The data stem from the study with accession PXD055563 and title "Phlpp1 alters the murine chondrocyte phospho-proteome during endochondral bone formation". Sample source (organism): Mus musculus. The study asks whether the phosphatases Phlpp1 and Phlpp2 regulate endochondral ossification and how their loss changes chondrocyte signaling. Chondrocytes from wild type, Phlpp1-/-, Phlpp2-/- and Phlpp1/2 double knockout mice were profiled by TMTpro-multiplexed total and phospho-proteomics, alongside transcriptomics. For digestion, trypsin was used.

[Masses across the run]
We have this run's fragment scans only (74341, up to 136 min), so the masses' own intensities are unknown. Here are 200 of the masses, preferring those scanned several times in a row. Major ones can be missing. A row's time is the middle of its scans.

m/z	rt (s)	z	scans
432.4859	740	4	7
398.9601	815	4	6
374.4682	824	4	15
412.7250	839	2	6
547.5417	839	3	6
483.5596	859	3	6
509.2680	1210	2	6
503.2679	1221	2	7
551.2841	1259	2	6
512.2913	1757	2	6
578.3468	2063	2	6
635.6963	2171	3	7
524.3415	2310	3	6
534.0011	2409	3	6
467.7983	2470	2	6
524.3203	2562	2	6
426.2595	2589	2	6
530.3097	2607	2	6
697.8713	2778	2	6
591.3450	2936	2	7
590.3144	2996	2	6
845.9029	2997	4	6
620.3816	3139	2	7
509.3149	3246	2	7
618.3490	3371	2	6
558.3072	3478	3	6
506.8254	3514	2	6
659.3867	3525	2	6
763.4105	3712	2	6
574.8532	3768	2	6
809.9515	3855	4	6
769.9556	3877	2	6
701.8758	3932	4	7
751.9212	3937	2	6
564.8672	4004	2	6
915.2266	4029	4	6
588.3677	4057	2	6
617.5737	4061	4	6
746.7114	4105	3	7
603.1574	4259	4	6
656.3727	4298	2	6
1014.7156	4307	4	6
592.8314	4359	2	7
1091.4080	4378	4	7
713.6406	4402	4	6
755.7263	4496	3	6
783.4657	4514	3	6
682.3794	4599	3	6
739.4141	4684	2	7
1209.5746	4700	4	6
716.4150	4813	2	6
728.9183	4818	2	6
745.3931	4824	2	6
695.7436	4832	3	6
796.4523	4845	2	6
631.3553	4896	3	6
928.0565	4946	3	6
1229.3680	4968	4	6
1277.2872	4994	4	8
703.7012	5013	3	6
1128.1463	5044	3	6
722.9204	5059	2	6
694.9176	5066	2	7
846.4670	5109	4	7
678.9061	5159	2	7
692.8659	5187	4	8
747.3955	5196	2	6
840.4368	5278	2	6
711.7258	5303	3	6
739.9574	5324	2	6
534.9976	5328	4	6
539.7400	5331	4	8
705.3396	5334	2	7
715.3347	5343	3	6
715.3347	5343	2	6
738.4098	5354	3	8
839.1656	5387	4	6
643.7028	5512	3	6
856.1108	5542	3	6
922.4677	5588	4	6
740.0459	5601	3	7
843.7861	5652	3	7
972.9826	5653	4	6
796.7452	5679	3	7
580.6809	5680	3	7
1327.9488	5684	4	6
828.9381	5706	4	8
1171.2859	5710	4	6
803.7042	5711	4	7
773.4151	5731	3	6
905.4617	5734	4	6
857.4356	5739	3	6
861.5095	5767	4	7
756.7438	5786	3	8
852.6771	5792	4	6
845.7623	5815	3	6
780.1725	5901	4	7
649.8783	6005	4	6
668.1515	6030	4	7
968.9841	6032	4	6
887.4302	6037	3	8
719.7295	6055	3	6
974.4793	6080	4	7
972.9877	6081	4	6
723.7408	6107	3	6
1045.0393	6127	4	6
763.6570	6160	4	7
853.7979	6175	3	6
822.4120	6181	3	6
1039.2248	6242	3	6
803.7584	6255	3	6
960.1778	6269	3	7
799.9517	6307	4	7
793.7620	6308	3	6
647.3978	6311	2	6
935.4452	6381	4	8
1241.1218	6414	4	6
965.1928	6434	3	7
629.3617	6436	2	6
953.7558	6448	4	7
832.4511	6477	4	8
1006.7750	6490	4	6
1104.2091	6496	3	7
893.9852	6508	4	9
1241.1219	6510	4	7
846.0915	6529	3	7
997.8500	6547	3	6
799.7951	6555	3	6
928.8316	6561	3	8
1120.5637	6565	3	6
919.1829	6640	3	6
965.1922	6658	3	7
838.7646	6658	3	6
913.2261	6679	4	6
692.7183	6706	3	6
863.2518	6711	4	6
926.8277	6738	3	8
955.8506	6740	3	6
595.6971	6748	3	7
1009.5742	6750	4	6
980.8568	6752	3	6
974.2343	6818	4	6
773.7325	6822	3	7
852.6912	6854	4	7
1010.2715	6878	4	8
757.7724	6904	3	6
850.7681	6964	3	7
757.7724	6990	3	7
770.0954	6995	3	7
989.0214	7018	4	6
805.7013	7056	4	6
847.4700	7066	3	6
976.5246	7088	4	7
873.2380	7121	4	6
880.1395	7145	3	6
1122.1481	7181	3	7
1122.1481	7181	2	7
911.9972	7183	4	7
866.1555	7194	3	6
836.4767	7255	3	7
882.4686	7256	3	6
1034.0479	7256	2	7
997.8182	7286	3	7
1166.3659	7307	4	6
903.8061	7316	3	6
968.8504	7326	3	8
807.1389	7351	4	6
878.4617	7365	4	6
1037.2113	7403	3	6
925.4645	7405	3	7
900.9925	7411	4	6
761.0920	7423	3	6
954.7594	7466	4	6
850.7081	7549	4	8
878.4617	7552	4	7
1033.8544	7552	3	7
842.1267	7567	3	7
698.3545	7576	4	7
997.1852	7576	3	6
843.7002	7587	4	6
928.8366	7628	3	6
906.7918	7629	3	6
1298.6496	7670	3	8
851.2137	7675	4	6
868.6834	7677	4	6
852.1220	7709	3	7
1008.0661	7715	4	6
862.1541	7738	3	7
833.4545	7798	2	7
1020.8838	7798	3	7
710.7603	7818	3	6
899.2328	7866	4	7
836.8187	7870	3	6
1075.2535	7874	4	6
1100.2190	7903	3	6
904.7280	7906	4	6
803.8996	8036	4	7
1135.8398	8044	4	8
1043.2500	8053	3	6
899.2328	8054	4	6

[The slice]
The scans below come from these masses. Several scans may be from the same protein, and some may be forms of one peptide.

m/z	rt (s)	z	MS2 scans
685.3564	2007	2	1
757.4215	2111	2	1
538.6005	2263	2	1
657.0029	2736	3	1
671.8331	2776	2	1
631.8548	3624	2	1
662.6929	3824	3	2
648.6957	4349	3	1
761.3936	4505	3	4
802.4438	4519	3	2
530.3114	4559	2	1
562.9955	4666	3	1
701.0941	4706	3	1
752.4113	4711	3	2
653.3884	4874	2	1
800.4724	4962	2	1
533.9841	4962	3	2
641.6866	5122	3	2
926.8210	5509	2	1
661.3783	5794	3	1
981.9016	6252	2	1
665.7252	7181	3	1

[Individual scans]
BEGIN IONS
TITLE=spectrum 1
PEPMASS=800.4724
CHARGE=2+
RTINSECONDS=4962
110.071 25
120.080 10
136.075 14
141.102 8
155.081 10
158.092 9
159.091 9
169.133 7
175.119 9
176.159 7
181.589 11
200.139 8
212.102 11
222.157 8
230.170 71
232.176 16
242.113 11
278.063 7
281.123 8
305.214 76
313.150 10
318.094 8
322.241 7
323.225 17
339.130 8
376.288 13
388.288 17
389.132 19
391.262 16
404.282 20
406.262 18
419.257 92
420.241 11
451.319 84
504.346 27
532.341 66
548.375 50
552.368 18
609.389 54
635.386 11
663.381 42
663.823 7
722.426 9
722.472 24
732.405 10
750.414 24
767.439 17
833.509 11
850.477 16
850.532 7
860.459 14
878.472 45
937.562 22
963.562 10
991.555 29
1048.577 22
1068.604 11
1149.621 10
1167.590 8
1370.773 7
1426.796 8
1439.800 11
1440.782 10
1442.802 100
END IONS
Candidate: [+304.2071]-NLMSQLGTK[+304.2071]
Conf.: 0.99
From: Syntaxin-12 (Stx12, Q9ER00)
Ion assignments: 305.21 = cleaved tag; 391.26 = a1; 419.26 = b1; 451.32 = y1; 504.35 = a2; 532.34 = b2; 552.37 = y2; 609.39 = y3; 635.39 = a3; 663.38 = b3; 722.47 = y4; 732.41 = b4-H2O; 750.41 = b4; 833.51 = y5-NH3; 850.48 = a5; 850.53 = y5; 860.46 = b5-H2O; 878.47 = b5; 937.56 = y6; 963.56 = a6; 991.56 = b6; 1048.58 = b7; 1068.60 = y7; 1149.62 = b8

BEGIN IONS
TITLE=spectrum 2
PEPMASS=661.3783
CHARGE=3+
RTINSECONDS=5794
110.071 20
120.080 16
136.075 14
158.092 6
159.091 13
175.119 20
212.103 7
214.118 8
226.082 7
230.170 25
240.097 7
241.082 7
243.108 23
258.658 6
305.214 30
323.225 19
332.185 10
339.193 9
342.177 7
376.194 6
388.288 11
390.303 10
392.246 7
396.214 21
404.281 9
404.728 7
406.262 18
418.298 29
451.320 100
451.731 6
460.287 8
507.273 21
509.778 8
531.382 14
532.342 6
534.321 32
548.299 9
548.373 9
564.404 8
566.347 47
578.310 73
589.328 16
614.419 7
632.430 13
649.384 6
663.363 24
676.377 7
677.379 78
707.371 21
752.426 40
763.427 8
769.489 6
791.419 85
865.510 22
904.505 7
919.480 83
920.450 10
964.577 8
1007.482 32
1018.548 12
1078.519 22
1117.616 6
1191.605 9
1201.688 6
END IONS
Candidate: [+304.2071]-SN[+0.9840]AVNQVVLWDK[+304.2071]
Conf.: 0.99
From: Adipocyte-related X-chromosome expressed sequence 1 (Arxes1, C0HK79)
Ion assignments: 159.09 = Imm-W; 214.12 = internal VN; 243.11 = internal NQ; 305.21 = cleaved tag; 342.18 = internal VNQ; 392.25 = b1; 451.32 = y1; 507.27 = b2; 566.35 = y2; 578.31 = b3; 649.38 = a4; 677.38 = b4; 752.43 = y3; 763.43 = a5; 791.42 = b5; 865.51 = y4; 919.48 = b6; 964.58 = y5; 1018.55 = b7; 1117.62 = b8

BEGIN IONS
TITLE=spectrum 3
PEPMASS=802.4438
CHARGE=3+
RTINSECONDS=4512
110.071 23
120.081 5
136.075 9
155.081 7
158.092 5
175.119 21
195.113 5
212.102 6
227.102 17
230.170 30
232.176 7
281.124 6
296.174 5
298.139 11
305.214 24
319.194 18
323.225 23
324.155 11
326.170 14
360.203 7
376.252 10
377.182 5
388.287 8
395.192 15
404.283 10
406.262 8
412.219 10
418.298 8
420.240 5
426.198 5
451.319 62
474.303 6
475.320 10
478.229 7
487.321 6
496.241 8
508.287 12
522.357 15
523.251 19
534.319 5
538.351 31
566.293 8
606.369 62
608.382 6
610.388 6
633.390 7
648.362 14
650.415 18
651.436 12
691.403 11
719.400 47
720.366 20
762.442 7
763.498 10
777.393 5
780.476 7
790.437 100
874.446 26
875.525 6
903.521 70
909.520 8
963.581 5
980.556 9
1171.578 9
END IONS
Candidate: [+304.2071]-TQGGAALPPEAQAEELSK[+304.2071]
Conf.: 0.99
From: Golgb1 protein (Golgb1, B2RWW2)
Ion assignments: 298.14 = internal PEA; 305.21 = cleaved tag; 324.16 = internal PPE; 395.19 = internal PPEA; 406.26 = b1; 426.20 = internal PEAQ; 451.32 = y1; 523.25 = internal PPEAQ; 534.32 = b2; 538.35 = y2; 648.36 = b4; 651.44 = y3; 691.40 = a5; 719.40 = b5; 762.44 = a6; 780.48 = y4; 790.44 = b6; 875.53 = a7; 903.52 = b7; 909.52 = y5; 980.56 = y6

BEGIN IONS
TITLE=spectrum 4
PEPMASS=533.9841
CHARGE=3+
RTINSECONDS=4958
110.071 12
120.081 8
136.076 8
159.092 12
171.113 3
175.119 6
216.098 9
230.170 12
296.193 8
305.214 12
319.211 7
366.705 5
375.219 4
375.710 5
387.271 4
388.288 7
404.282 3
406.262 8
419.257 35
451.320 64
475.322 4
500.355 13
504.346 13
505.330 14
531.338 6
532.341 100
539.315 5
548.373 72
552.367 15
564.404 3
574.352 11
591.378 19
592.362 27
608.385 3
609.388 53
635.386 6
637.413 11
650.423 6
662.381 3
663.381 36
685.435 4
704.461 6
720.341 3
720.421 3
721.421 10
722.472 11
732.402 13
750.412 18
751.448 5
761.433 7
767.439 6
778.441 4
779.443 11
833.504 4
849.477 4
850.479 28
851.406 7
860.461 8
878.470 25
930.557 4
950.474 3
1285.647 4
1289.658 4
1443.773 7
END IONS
The same neutral mass as scan 1, in a different charge state and at about the same time. Recurring here: that scan's b2, b3, b4, b5, y1, y2, y3 and y4.
Candidate: [+304.2071]-NLMSQLGTK[+304.2071]
Conf.: 0.99
From: Syntaxin-12 (Stx12, Q9ER00)
Ion assignments: 171.11 = internal LG; 216.10 = internal SQ; 296.19 = y3-H2O(2+); 305.21 = cleaved tag; 419.26 = b1; 451.32 = y1; 504.35 = a2; 532.34 = b2; 552.37 = y2; 591.38 = y3-H2O; 592.36 = y3-NH3; 609.39 = y3; 635.39 = a3; 663.38 = b3; 704.46 = y4-H2O; 722.47 = y4; 732.40 = b4-H2O; 750.41 = b4; 833.50 = y5-NH3; 850.48 = a5; 860.46 = b5-H2O; 878.47 = b5

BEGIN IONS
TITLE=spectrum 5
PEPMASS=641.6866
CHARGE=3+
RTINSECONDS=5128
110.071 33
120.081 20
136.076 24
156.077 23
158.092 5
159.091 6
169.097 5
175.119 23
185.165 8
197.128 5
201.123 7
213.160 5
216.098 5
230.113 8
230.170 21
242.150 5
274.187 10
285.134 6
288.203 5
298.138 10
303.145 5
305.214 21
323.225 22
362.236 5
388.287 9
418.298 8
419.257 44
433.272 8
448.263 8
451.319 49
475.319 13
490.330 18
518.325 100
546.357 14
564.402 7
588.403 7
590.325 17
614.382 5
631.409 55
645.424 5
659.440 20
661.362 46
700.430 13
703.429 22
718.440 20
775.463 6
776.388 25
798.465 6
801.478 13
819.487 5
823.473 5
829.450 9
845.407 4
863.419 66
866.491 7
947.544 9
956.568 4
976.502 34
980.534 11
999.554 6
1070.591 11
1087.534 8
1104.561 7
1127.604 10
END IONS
Candidate: [+304.2071]-NVLSTQLSDASQSLR
Conf.: 0.99
From: Golgb1 protein (Golgb1, B2RWW2)
Ion assignments: 158.09 = y1-NH3; 175.12 = y1; 185.17 = internal VL-CO; 201.12 = internal LS; 213.16 = internal VL; 216.10 = internal SQ; 230.11 = internal TQ; 242.15 = internal QL; 288.20 = y2; 305.21 = cleaved tag; 419.26 = b1; 490.33 = a2; 518.33 = b2; 590.33 = y5; 614.38 = b3-NH3; 631.41 = b3; 661.36 = y6; 700.43 = b4-H2O; 718.44 = b4; 776.39 = y7; 801.48 = b5-H2O; 819.49 = b5; 845.41 = y8-H2O; 863.42 = y8; 947.54 = b6; 976.50 = y9; 1087.53 = y10-NH3; 1104.56 = y10

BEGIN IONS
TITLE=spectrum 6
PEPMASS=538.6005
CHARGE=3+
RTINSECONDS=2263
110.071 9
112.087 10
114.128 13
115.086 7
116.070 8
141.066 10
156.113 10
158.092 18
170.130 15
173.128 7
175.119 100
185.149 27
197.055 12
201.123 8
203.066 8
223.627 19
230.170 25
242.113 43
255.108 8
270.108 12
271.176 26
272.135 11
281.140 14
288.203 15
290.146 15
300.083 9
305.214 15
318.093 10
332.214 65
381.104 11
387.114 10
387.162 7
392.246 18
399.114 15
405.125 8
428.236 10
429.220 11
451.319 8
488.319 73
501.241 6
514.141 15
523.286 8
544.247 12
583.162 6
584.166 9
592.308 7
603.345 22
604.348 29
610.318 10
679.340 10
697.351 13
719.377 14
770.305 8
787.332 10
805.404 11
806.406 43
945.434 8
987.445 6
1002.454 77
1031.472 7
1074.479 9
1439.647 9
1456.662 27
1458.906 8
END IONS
Candidate: [+304.2071]-SMSSLQDDRDR
Conf.: 0.99
From: Golgb1 protein (Golgb1, B2RWW2)
Ion assignments: 112.09 = Imm-R-NH3; 158.09 = y1-NH3; 175.12 = y1; 223.63 = y3(2+); 272.14 = y2-H2O; 281.14 = y4(2+); 290.15 = y2; 305.21 = cleaved tag; 387.16 = internal DDR; 392.25 = b1; 428.24 = y3-H2O; 429.22 = y3-NH3; 523.29 = b2; 544.25 = y4-NH3; 592.31 = b3-H2O; 610.32 = b3; 679.34 = b4-H2O; 697.35 = b4; 787.33 = y6-NH3; 987.45 = y8-NH3; 1074.48 = y9-NH3

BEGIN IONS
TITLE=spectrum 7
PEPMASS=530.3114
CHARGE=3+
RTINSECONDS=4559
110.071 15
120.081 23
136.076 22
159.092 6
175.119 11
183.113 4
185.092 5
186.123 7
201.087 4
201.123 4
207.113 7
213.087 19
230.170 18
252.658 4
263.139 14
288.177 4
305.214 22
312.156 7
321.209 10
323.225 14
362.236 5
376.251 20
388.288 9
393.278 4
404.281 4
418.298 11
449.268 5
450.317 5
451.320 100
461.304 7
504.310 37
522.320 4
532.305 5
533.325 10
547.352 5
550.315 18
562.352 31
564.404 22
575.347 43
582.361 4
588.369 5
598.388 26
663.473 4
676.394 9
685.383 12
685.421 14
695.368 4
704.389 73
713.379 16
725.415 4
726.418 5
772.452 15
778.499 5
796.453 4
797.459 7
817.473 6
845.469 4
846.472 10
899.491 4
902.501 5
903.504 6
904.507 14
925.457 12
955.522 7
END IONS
Candidate: [+304.2071]-AQAELSSFK[+304.2071]
Conf.: 0.99
From: Golgb1 protein (Golgb1, B2RWW2)
Ion assignments: 120.08 = Imm-F; 183.11 = internal LS-H2O; 201.09 = internal AE; 201.12 = internal LS; 305.21 = cleaved tag; 376.25 = b1; 451.32 = y1; 504.31 = b2; 547.35 = a3; 575.35 = b3; 598.39 = y2; 676.39 = a4; 685.42 = y3; 704.39 = b4; 772.45 = y4; 817.47 = b5; 904.51 = b6

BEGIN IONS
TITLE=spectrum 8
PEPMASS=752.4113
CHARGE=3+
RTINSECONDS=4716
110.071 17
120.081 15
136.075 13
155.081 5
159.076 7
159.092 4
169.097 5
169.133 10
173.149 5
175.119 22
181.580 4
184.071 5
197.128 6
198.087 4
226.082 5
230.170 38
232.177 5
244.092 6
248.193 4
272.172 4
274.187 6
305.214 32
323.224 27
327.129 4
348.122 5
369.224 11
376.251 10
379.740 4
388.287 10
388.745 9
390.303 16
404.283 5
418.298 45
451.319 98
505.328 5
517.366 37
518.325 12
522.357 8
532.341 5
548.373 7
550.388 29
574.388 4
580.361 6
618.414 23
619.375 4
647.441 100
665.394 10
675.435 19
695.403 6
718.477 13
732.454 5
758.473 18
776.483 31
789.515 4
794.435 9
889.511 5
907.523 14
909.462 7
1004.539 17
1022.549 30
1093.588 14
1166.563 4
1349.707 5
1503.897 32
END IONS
Candidate: [+304.2071]-LVTGTMDAGN[+0.9840]GGSAAPVK[+304.2071]
Conf.: 0.90
From: Golgb1 protein (Golgb1, B2RWW2)
Ion assignments: 159.08 = internal TG; 169.10 = internal AP; 169.13 = internal PV-CO; 197.13 = internal PV; 244.09 = internal DAG; 305.21 = cleaved tag; 348.12 = internal TMD; 390.30 = a1; 418.30 = b1; 451.32 = y1; 517.37 = b2; 550.39 = y2; 618.41 = b3; 647.44 = y3; 675.44 = b4; 718.48 = y4; 758.47 = b5-H2O; 776.48 = b5; 789.52 = y5; 889.51 = b6-H2O; 907.52 = b6; 1004.54 = b7-H2O; 1022.55 = b7; 1093.59 = b8

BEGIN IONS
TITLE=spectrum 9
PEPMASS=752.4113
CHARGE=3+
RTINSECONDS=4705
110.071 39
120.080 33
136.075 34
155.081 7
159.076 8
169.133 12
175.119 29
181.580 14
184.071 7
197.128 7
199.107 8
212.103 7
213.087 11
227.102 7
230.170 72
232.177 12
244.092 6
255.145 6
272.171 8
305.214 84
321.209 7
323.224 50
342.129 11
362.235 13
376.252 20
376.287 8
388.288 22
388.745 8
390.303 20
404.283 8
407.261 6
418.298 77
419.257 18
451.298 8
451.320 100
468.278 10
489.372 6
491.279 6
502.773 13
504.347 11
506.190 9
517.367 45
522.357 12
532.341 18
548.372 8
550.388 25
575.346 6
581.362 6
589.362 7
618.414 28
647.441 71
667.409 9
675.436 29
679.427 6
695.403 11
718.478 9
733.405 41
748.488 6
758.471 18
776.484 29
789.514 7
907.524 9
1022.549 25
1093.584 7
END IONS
The same precursor as scan 8 and at about the same time. Shared peaks include scan 8's b6, b7, b8, y1, y2, y3, y4 and y5.
Candidate: [+304.2071]-LVTGTMDAGN[+0.9840]GGSAAPVK[+304.2071]
Conf.: 0.90
From: Golgb1 protein (Golgb1, B2RWW2)
Ion assignments: 244.09 = internal DAG; 305.21 = cleaved tag; 390.30 = a1; 418.30 = b1; 451.32 = y1; 489.37 = a2; 517.37 = b2; 550.39 = y2; 618.41 = b3; 647.44 = y3; 675.44 = b4; 718.48 = y4; 748.49 = a5; 758.47 = b5-H2O; 776.48 = b5; 789.51 = y5; 907.52 = b6; 1022.55 = b7; 1093.58 = b8

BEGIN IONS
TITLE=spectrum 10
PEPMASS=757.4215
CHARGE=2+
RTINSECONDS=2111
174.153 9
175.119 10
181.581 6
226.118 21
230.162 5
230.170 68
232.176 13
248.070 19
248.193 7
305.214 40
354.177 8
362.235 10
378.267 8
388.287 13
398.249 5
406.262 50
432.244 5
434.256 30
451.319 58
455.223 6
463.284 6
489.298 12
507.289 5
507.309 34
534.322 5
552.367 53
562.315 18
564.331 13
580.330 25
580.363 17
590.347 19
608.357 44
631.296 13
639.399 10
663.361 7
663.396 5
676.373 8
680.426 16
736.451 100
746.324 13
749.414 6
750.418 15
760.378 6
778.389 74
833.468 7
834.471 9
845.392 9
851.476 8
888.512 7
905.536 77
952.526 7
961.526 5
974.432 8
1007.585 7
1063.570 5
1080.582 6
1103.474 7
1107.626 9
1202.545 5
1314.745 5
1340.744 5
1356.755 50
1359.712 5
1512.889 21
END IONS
Candidate: [+304.2071]-EQTDPSTK[+304.2071]
Conf.: 0.99
From: Layilin (Layn, Q8C351)
Ion assignments: 305.21 = cleaved tag; 406.26 = a1; 434.26 = b1; 451.32 = y1; 534.32 = a2; 552.37 = y2; 562.32 = b2; 639.40 = y3; 663.36 = b3; 736.45 = y4; 760.38 = b4-H2O; 778.39 = b4; 833.47 = y5-H2O; 851.48 = y5; 952.53 = y6; 1080.58 = y7
Further peaks fit a co-eluting peptide: [+304.2071]-TTTPQQTK[+304.2071] (2+), giving 507.31 = b2; 608.36 = b3; 680.43 = y3; 905.54 = y5; 961.53 = b6; 1107.63 = y7

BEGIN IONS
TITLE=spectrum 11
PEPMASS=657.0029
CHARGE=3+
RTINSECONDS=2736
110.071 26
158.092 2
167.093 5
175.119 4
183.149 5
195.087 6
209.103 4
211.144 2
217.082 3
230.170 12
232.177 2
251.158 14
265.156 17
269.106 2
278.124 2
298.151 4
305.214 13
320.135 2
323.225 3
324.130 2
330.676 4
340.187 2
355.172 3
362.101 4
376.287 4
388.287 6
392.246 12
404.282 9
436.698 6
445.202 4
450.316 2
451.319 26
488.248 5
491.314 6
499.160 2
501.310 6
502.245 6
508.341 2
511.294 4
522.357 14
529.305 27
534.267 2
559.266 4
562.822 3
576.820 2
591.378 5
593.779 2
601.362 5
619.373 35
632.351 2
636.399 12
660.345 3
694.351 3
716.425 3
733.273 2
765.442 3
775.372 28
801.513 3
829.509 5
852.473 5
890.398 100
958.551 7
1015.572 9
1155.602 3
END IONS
Candidate: [+304.2071]-SHMDDLNSENAK[+304.2071]
Conf.: 0.99
From: Golgb1 protein (Golgb1, B2RWW2)
Ion assignments: 110.07 = Imm-H; 217.08 = internal SE; 265.16 = b2(2+); 269.11 = internal HM; 305.21 = cleaved tag; 330.68 = b3(2+); 362.10 = internal MDD; 392.25 = b1; 436.70 = b5-H2O(2+); 451.32 = y1; 499.16 = internal HMDD; 501.31 = a2; 502.25 = b6(2+); 511.29 = b2-H2O; 522.36 = y2; 529.31 = b2; 559.27 = b7(2+); 593.78 = b8-H2O(2+); 619.37 = y3-NH3; 632.35 = a3; 636.40 = y3; 660.35 = b3; 765.44 = y4; 775.37 = b4; 852.47 = y5; 890.40 = b5

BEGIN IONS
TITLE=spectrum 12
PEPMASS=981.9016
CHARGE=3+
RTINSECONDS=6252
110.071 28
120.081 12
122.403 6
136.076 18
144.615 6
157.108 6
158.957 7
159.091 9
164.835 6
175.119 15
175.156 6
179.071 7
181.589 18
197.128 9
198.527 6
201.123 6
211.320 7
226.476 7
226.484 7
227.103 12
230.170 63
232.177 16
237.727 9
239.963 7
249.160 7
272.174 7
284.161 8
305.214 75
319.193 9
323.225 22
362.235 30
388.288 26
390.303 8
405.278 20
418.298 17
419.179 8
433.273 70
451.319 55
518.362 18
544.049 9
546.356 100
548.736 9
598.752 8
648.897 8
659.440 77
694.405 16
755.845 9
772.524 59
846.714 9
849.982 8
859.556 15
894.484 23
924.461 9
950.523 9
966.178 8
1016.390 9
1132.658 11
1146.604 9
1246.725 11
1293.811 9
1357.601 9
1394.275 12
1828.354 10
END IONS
Candidate: [+304.2071]-GALLLSSGELEELK[+304.2071]AENEK[+304.2071] at M+1
Conf.: 0.99
From: Golgb1 protein (Golgb1, B2RWW2)
Ion assignments: 201.12 = internal LS; 305.21 = cleaved tag; 362.24 = b1; 405.28 = a2; 433.27 = b2; 451.32 = y1; 518.36 = a3; 546.36 = b3; 659.44 = b4; 694.41 = y3; 772.52 = b5; 859.56 = b6; 894.48 = y5; 1132.66 = b9

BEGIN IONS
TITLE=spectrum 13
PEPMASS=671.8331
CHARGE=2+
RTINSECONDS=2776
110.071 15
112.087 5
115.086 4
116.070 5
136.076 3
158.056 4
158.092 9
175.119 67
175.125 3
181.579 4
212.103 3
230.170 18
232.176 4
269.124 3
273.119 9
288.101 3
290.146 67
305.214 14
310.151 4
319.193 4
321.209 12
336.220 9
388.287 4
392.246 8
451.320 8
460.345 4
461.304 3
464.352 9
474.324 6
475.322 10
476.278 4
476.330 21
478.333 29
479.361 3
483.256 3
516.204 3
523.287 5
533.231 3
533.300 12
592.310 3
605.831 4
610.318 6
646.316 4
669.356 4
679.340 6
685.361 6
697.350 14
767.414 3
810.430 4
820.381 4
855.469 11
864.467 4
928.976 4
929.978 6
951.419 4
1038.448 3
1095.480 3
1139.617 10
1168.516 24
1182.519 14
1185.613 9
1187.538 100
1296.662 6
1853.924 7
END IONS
Relative to scan 6, this peptide measures about 271.13 Da lighter. The peaks in common include that scan's b1, b2, b3, b4, y1 and y2.
Candidate: [+304.2071]-SMSSLQDDR
Conf.: 0.99
From: Golgb1 protein (Golgb1, B2RWW2)
Ion assignments: 112.09 = Imm-R-NH3; 158.09 = y1-NH3; 175.12 = y1; 273.12 = y2-NH3; 290.15 = y2; 305.21 = cleaved tag; 392.25 = b1; 516.20 = y4-NH3; 523.29 = b2; 533.23 = y4; 592.31 = b3-H2O; 610.32 = b3; 646.32 = y5; 669.36 = a4; 679.34 = b4-H2O; 697.35 = b4; 810.43 = b5; 820.38 = y7; 951.42 = y8

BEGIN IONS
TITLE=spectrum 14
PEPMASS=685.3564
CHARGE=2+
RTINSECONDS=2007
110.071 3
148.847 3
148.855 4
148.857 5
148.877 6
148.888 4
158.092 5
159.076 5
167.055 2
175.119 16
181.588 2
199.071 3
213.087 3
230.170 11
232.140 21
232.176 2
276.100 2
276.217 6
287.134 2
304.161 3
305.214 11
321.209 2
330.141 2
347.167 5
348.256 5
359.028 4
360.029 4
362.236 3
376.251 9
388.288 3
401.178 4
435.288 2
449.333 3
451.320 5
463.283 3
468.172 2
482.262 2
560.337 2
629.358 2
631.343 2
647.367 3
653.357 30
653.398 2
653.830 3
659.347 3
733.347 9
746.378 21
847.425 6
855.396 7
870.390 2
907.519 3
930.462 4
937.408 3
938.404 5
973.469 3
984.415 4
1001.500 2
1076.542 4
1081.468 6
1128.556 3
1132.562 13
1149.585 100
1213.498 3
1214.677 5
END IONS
Candidate: [+304.2071]-AM[+15.9949]TSLQNER
Conf.: 0.99
From: Golgb1 protein (Golgb1, B2RWW2)
Ion assignments: 158.09 = y1-NH3; 175.12 = y1; 287.13 = y2-NH3; 304.16 = y2; 305.21 = cleaved tag; 348.26 = a1; 376.25 = b1; 401.18 = y3-NH3; 560.34 = b3-CH4SO; 647.37 = b4-CH4SO; 653.36 = precursor-CH4SO(2+); 659.35 = y5; 746.38 = y6; 847.43 = y7; 930.46 = y8-CH4SO

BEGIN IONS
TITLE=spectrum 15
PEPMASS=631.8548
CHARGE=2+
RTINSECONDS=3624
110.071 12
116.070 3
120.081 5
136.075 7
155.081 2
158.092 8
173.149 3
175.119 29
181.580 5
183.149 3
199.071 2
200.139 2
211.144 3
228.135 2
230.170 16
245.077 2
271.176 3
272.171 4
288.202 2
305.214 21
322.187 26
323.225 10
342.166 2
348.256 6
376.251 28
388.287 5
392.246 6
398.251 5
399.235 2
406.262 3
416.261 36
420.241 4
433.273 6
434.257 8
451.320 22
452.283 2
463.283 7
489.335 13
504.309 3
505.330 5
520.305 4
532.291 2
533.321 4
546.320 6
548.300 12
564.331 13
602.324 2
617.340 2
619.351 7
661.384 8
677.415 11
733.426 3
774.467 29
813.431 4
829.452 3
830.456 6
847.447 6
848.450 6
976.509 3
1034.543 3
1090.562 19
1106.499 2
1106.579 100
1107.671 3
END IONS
Candidate: [+304.2071]-ENIADQLR
Conf.: 0.99
From: Golgb1 protein (Golgb1, B2RWW2)
Ion assignments: 158.09 = y1-NH3; 175.12 = y1; 271.18 = y2-NH3; 288.20 = y2; 305.21 = cleaved tag; 398.25 = y3-H2O; 399.24 = y3-NH3; 406.26 = a1; 416.26 = y3; 434.26 = b1; 520.31 = a2; 548.30 = b2; 602.32 = y5; 661.38 = b3; 829.45 = y7; 847.45 = b5; 848.45 = b5 13C

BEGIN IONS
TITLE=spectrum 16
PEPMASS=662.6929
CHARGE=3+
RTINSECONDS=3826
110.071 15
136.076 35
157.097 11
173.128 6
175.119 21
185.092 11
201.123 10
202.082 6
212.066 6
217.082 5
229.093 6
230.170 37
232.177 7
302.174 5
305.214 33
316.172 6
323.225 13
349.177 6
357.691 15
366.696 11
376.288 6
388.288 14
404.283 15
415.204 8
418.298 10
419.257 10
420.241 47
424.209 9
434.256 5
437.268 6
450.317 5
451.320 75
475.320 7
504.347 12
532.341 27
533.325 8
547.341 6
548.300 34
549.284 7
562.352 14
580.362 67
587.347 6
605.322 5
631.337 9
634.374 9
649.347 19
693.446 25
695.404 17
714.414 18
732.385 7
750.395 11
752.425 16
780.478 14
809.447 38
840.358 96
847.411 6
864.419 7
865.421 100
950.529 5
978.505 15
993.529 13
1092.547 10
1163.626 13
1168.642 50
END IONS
Candidate: [+304.2071]-DQTTDLNNSLEK[+304.2071]
Conf.: 0.99
From: Golgb1 protein (Golgb1, B2RWW2)
Ion assignments: 305.21 = cleaved tag; 420.24 = b1; 451.32 = y1; 548.30 = b2; 562.35 = y2-H2O; 580.36 = y2; 631.34 = b3-H2O; 649.35 = b3; 693.45 = y3; 732.39 = b4-H2O; 750.40 = b4; 780.48 = y4; 847.41 = b5-H2O; 865.42 = b5; 978.51 = b6; 993.53 = precursor(2+); 1092.55 = b7

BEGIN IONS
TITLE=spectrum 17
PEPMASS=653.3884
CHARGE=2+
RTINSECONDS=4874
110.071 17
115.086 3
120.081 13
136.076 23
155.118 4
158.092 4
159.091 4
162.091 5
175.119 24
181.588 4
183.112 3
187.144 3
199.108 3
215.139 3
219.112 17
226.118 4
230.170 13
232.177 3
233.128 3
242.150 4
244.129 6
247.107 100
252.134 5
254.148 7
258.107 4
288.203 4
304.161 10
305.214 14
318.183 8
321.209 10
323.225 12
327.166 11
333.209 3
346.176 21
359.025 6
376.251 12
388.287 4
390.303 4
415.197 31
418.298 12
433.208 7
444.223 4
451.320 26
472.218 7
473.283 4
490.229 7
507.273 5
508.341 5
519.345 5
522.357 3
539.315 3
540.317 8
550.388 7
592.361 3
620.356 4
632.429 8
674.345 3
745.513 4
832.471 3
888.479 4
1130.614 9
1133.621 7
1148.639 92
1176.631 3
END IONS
Candidate: [+304.2071]-LTILQEER
Conf.: 0.99
From: Golgb1 protein (Golgb1, B2RWW2)
Ion assignments: 158.09 = y1-NH3; 175.12 = y1; 304.16 = y2; 305.21 = cleaved tag; 390.30 = a1; 415.20 = y3-H2O; 418.30 = b1; 433.21 = y3; 519.35 = b2; 632.43 = b3; 674.35 = y5; 745.51 = b4; 888.48 = y7

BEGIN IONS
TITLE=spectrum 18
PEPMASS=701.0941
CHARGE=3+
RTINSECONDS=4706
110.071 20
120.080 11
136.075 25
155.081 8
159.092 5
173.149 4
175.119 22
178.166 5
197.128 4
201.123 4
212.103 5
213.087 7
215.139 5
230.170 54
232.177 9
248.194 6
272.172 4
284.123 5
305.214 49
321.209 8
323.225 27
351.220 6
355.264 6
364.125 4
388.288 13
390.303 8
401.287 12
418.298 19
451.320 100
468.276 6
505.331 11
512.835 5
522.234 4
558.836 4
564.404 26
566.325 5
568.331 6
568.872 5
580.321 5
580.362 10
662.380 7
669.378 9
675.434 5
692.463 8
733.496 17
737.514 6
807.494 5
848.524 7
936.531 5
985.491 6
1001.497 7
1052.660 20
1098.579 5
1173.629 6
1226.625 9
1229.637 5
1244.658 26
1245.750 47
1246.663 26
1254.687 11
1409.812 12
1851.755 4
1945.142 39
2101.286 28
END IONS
Candidate: [+304.2071]-K[+304.2071]VSEIEDQLK[+304.2071]
Conf.: 0.99
From: Golgb1 protein (Golgb1, B2RWW2)
Ion assignments: 305.21 = cleaved tag; 451.32 = y1; 564.40 = y2; 675.43 = y3-NH3; 692.46 = y3; 737.51 = b1; 807.49 = y4; 936.53 = y5; 1052.66 = b4; 1409.81 = b7

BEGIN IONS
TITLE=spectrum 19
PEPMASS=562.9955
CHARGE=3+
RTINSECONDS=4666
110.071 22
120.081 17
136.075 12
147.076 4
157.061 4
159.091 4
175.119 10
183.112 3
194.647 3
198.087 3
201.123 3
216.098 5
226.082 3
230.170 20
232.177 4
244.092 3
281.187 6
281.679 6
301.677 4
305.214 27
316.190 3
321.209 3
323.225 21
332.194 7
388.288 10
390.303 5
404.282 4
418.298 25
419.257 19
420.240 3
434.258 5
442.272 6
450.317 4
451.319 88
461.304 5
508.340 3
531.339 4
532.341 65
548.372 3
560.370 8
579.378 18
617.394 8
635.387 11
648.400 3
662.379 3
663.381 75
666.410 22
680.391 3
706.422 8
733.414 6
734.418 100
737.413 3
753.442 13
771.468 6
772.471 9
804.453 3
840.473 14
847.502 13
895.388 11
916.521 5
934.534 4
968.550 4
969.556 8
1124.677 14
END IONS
Candidate: [+304.2071]-LNMALSSSQK[+304.2071]
Conf.: 0.99
From: Golgb1 protein (Golgb1, B2RWW2)
Ion assignments: 183.11 = internal LS-H2O; 198.09 = internal SQ-H2O; 201.12 = internal LS; 216.10 = internal SQ; 281.68 = y2-NH3(2+); 305.21 = cleaved tag; 390.30 = a1; 418.30 = b1; 451.32 = y1; 532.34 = b2; 579.38 = y2; 635.39 = a3; 648.40 = y3-H2O; 663.38 = b3; 666.41 = y3; 706.42 = a4; 734.42 = b4; 753.44 = y4; 840.47 = y5; 847.50 = b5; 916.52 = b6-H2O; 934.53 = b6

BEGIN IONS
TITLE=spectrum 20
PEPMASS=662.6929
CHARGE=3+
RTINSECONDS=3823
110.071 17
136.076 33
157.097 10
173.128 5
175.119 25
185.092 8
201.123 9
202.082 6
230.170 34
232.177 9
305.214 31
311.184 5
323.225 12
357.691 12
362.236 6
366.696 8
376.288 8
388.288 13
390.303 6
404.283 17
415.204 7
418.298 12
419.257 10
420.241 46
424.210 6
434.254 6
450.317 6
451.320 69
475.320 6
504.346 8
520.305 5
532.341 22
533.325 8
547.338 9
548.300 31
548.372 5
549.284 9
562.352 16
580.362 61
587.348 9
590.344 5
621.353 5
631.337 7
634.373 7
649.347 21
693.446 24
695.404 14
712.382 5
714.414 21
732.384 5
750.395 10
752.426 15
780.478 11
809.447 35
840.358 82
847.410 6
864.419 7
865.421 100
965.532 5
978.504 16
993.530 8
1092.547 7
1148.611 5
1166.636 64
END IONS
The same precursor as scan 16 and at about the same time. The peaks in common include that scan's b4, b5, b6, b7, y1, y2, y3 and y4.
Candidate: [+304.2071]-DQTTDLNNSLEK[+304.2071]
Conf.: 0.99
From: Golgb1 protein (Golgb1, B2RWW2)
Ion assignments: 305.21 = cleaved tag; 420.24 = b1; 451.32 = y1; 520.31 = a2; 548.30 = b2; 562.35 = y2-H2O; 580.36 = y2; 621.35 = a3; 631.34 = b3-H2O; 649.35 = b3; 693.45 = y3; 732.38 = b4-H2O; 750.40 = b4; 780.48 = y4; 847.41 = b5-H2O; 865.42 = b5; 978.50 = b6; 993.53 = precursor(2+); 1092.55 = b7

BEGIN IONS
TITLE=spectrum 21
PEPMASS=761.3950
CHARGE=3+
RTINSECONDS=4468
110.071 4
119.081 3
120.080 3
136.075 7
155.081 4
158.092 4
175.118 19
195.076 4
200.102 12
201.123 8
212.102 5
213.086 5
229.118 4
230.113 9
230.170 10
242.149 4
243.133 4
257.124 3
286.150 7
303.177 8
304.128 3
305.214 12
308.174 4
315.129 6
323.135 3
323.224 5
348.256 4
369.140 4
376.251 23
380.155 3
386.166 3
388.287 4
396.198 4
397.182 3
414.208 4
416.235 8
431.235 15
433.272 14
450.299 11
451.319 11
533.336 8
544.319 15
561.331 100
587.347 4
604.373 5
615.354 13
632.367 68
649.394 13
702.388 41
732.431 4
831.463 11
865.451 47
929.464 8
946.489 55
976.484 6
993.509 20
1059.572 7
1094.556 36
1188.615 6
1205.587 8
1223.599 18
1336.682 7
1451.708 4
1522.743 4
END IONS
Candidate: [+304.2071]-AGQAQADLETQYSALQQR
Conf.: 0.99
From: Golgb1 protein (Golgb1, B2RWW2)
Ion assignments: 136.08 = Imm-Y; 158.09 = y1-NH3; 175.12 = y1; 200.10 = internal QA; 201.12 = internal DL-CO; 212.10 = internal TQ-H2O; 229.12 = internal DL; 230.11 = internal TQ; 242.15 = internal LQ; 243.13 = internal LE; 257.12 = internal QQ; 286.15 = y2-NH3; 303.18 = y2; 305.21 = cleaved tag; 315.13 = internal QAD; 348.26 = a1; 376.25 = b1; 386.17 = internal AQAD; 414.21 = y3-NH3; 431.24 = y3; 433.27 = b2; 533.34 = a3; 544.32 = y4; 561.33 = b3; 604.37 = a4; 615.35 = y5; 632.37 = b4; 702.39 = y6; 831.46 = b6; 865.45 = y7; 929.46 = b7-NH3; 946.49 = b7; 976.48 = y8-NH3; 993.51 = y8; 1059.57 = b8; 1094.56 = y9; 1188.62 = b9; 1205.59 = y10-H2O; 1223.60 = y10; 1336.68 = y11; 1451.71 = y12; 1522.74 = y13

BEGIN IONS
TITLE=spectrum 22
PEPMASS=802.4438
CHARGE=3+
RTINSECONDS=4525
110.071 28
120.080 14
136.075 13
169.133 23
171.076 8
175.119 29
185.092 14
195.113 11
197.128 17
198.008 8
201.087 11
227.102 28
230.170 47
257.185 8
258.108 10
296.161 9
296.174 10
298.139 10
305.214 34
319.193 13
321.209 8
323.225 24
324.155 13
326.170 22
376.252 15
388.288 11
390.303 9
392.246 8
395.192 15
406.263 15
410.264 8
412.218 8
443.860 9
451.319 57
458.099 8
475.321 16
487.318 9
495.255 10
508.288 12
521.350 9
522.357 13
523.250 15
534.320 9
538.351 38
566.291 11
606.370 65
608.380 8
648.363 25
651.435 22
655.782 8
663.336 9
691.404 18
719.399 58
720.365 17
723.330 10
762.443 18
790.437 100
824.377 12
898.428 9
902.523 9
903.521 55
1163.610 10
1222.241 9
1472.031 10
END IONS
The same precursor as scan 3 and at about the same time. Shared peaks include that scan's b2, b4, b5, b6, b7, y1, y2 and y3.
Candidate: [+304.2071]-TQGGAALPPEAQAEELSK[+304.2071]
Conf.: 0.99
From: Golgb1 protein (Golgb1, B2RWW2)
Ion assignments: 298.14 = internal PEA; 305.21 = cleaved tag; 324.16 = internal PPE; 395.19 = internal PPEA; 406.26 = b1; 451.32 = y1; 523.25 = internal PPEAQ; 534.32 = b2; 538.35 = y2; 648.36 = b4; 651.44 = y3; 691.40 = a5; 719.40 = b5; 762.44 = a6; 790.44 = b6; 903.52 = b7

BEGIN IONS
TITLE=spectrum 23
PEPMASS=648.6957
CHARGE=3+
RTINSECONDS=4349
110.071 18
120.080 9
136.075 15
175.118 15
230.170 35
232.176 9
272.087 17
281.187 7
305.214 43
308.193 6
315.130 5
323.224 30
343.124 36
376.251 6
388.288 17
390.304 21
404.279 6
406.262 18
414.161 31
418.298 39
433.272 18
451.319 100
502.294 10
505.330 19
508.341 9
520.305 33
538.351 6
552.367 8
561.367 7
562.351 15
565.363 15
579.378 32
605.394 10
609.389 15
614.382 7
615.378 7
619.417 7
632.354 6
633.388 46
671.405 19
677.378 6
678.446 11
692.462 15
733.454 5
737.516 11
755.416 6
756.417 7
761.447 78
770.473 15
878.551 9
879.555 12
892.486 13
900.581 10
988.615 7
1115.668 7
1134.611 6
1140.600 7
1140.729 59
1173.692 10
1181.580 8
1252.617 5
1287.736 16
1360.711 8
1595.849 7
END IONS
Candidate: [+304.2071]-QSLQMSSDALQK[+304.2071]
Conf.: 0.99
From: Golgb1 protein (Golgb1, B2RWW2)
Ion assignments: 305.21 = cleaved tag; 433.27 = b1; 451.32 = y1; 502.29 = b2-H2O; 520.31 = b2; 561.37 = y2-H2O; 562.35 = y2-NH3; 579.38 = y2; 605.39 = a3; 615.38 = b3-H2O; 633.39 = b3; 692.46 = y3; 733.45 = a4; 761.45 = b4; 892.49 = b5; 1181.58 = b8; 1252.62 = b9

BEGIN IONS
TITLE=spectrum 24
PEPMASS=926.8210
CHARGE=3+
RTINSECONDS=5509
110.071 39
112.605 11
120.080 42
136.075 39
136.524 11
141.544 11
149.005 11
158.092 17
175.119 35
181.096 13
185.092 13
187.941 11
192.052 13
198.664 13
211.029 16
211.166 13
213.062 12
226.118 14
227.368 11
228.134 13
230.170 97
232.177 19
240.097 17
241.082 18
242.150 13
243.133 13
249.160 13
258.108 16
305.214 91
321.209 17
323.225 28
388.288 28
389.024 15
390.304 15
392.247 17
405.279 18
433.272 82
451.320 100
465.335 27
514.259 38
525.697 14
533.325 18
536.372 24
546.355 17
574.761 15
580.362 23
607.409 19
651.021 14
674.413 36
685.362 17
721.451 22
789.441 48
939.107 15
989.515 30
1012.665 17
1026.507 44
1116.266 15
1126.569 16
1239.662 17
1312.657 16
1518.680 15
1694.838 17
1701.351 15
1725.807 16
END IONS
Candidate: [+304.2071]-QLQDAEQEMEEMK[+304.2071]EK[+304.2071]
Conf.: 0.95
From: Golgb1 protein (Golgb1, B2RWW2)
Ion assignments: 305.21 = cleaved tag; 405.28 = a1; 433.27 = b1; 451.32 = y1; 546.36 = b2; 580.36 = y2; 674.41 = b3; 789.44 = b4; 989.52 = b6; 1012.67 = y3

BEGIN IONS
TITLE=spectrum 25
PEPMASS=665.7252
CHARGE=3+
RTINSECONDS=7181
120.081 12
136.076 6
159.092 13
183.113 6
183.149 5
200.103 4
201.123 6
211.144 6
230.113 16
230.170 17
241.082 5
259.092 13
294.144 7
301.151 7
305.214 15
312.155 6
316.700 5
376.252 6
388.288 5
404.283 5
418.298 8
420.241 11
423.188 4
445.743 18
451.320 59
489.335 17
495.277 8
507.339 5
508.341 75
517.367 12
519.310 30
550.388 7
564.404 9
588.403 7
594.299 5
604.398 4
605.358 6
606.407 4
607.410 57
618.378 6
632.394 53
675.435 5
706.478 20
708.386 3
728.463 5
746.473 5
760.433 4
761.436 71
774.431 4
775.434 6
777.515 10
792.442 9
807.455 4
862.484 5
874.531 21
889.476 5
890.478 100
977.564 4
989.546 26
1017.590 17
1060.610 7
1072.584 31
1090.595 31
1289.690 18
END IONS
Candidate: [+304.2071]-DVIEEVTQAVVGK[+304.2071]
Conf.: 0.99
From: Golgb1 protein (Golgb1, B2RWW2)
Ion assignments: 183.11 = internal VT-H2O; 200.10 = internal QA; 201.12 = internal VT; 230.11 = internal TQ; 241.08 = internal EE-H2O; 259.09 = internal EE; 301.15 = internal TQA; 305.21 = cleaved tag; 420.24 = b1; 451.32 = y1; 508.34 = y2; 519.31 = b2; 604.40 = a3; 607.41 = y3; 632.39 = b3; 706.48 = y4; 761.44 = b4; 777.52 = y5; 862.48 = a5; 890.48 = b5; 989.55 = b6; 1072.58 = b7-H2O; 1090.60 = b7; 1289.69 = b9

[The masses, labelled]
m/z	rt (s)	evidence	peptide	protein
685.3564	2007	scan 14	[+304.2071]-AM[+15.9949]TSLQNER	Golgb1
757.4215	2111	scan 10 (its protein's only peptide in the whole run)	[+304.2071]-EQTDPSTK[+304.2071]	Layn (rests on one peptide)
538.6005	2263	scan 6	[+304.2071]-SMSSLQDDRDR	Golgb1
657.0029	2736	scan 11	[+304.2071]-SHMDDLNSENAK[+304.2071]	Golgb1
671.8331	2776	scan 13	[+304.2071]-SMSSLQDDR	Golgb1
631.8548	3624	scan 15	[+304.2071]-ENIADQLR	Golgb1
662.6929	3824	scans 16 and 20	[+304.2071]-DQTTDLNNSLEK[+304.2071]	Golgb1
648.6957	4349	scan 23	[+304.2071]-QSLQMSSDALQK[+304.2071]	Golgb1
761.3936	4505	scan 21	[+304.2071]-AGQAQADLETQYSALQQR	Golgb1
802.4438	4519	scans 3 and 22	[+304.2071]-TQGGAALPPEAQAEELSK[+304.2071]	Golgb1
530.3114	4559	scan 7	[+304.2071]-AQAELSSFK[+304.2071]	Golgb1
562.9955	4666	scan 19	[+304.2071]-LNMALSSSQK[+304.2071]	Golgb1
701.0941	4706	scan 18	[+304.2071]-K[+304.2071]VSEIEDQLK[+304.2071]	Golgb1
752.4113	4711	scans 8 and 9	[+304.2071]-LVTGTMDAGN[+0.9840]GGSAAPVK[+304.2071]	Golgb1
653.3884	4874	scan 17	[+304.2071]-LTILQEER	Golgb1
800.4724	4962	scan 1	[+304.2071]-NLMSQLGTK[+304.2071]	Stx12
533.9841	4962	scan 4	[+304.2071]-NLMSQLGTK[+304.2071]	Stx12
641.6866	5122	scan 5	[+304.2071]-NVLSTQLSDASQSLR	Golgb1
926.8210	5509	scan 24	[+304.2071]-QLQDAEQEMEEMK[+304.2071]EK[+304.2071]	Golgb1
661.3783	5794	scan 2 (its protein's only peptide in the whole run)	[+304.2071]-SN[+0.9840]AVNQVVLWDK[+304.2071]	Arxes1 (rests on one peptide)
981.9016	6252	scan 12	[+304.2071]-GALLLSSGELEELK[+304.2071]AENEK[+304.2071] at M+1	Golgb1
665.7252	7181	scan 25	[+304.2071]-DVIEEVTQAVVGK[+304.2071]	Golgb1

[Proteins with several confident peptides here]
- Scans 3, 5, 6, 7, 8, 9, 11, 12, 13, 14, 15, 16, 17, 18, 19, 20, 21, 22, 23, 24 and 25: 18 peptides of Golgb1 protein (Golgb1, B2RWW2). These scans cover residues 119-136, 360-377, 493-511, 1119-1136, 1221-1228, 1530-1537, 1652-1666, 1772-1784, 2061-2069, 2181-2191, 2307-2318, 2505-2516, 2572-2583, 2625-2634, 2653-2662, 2816-2824 and 3042-3056 of its 3238 residues.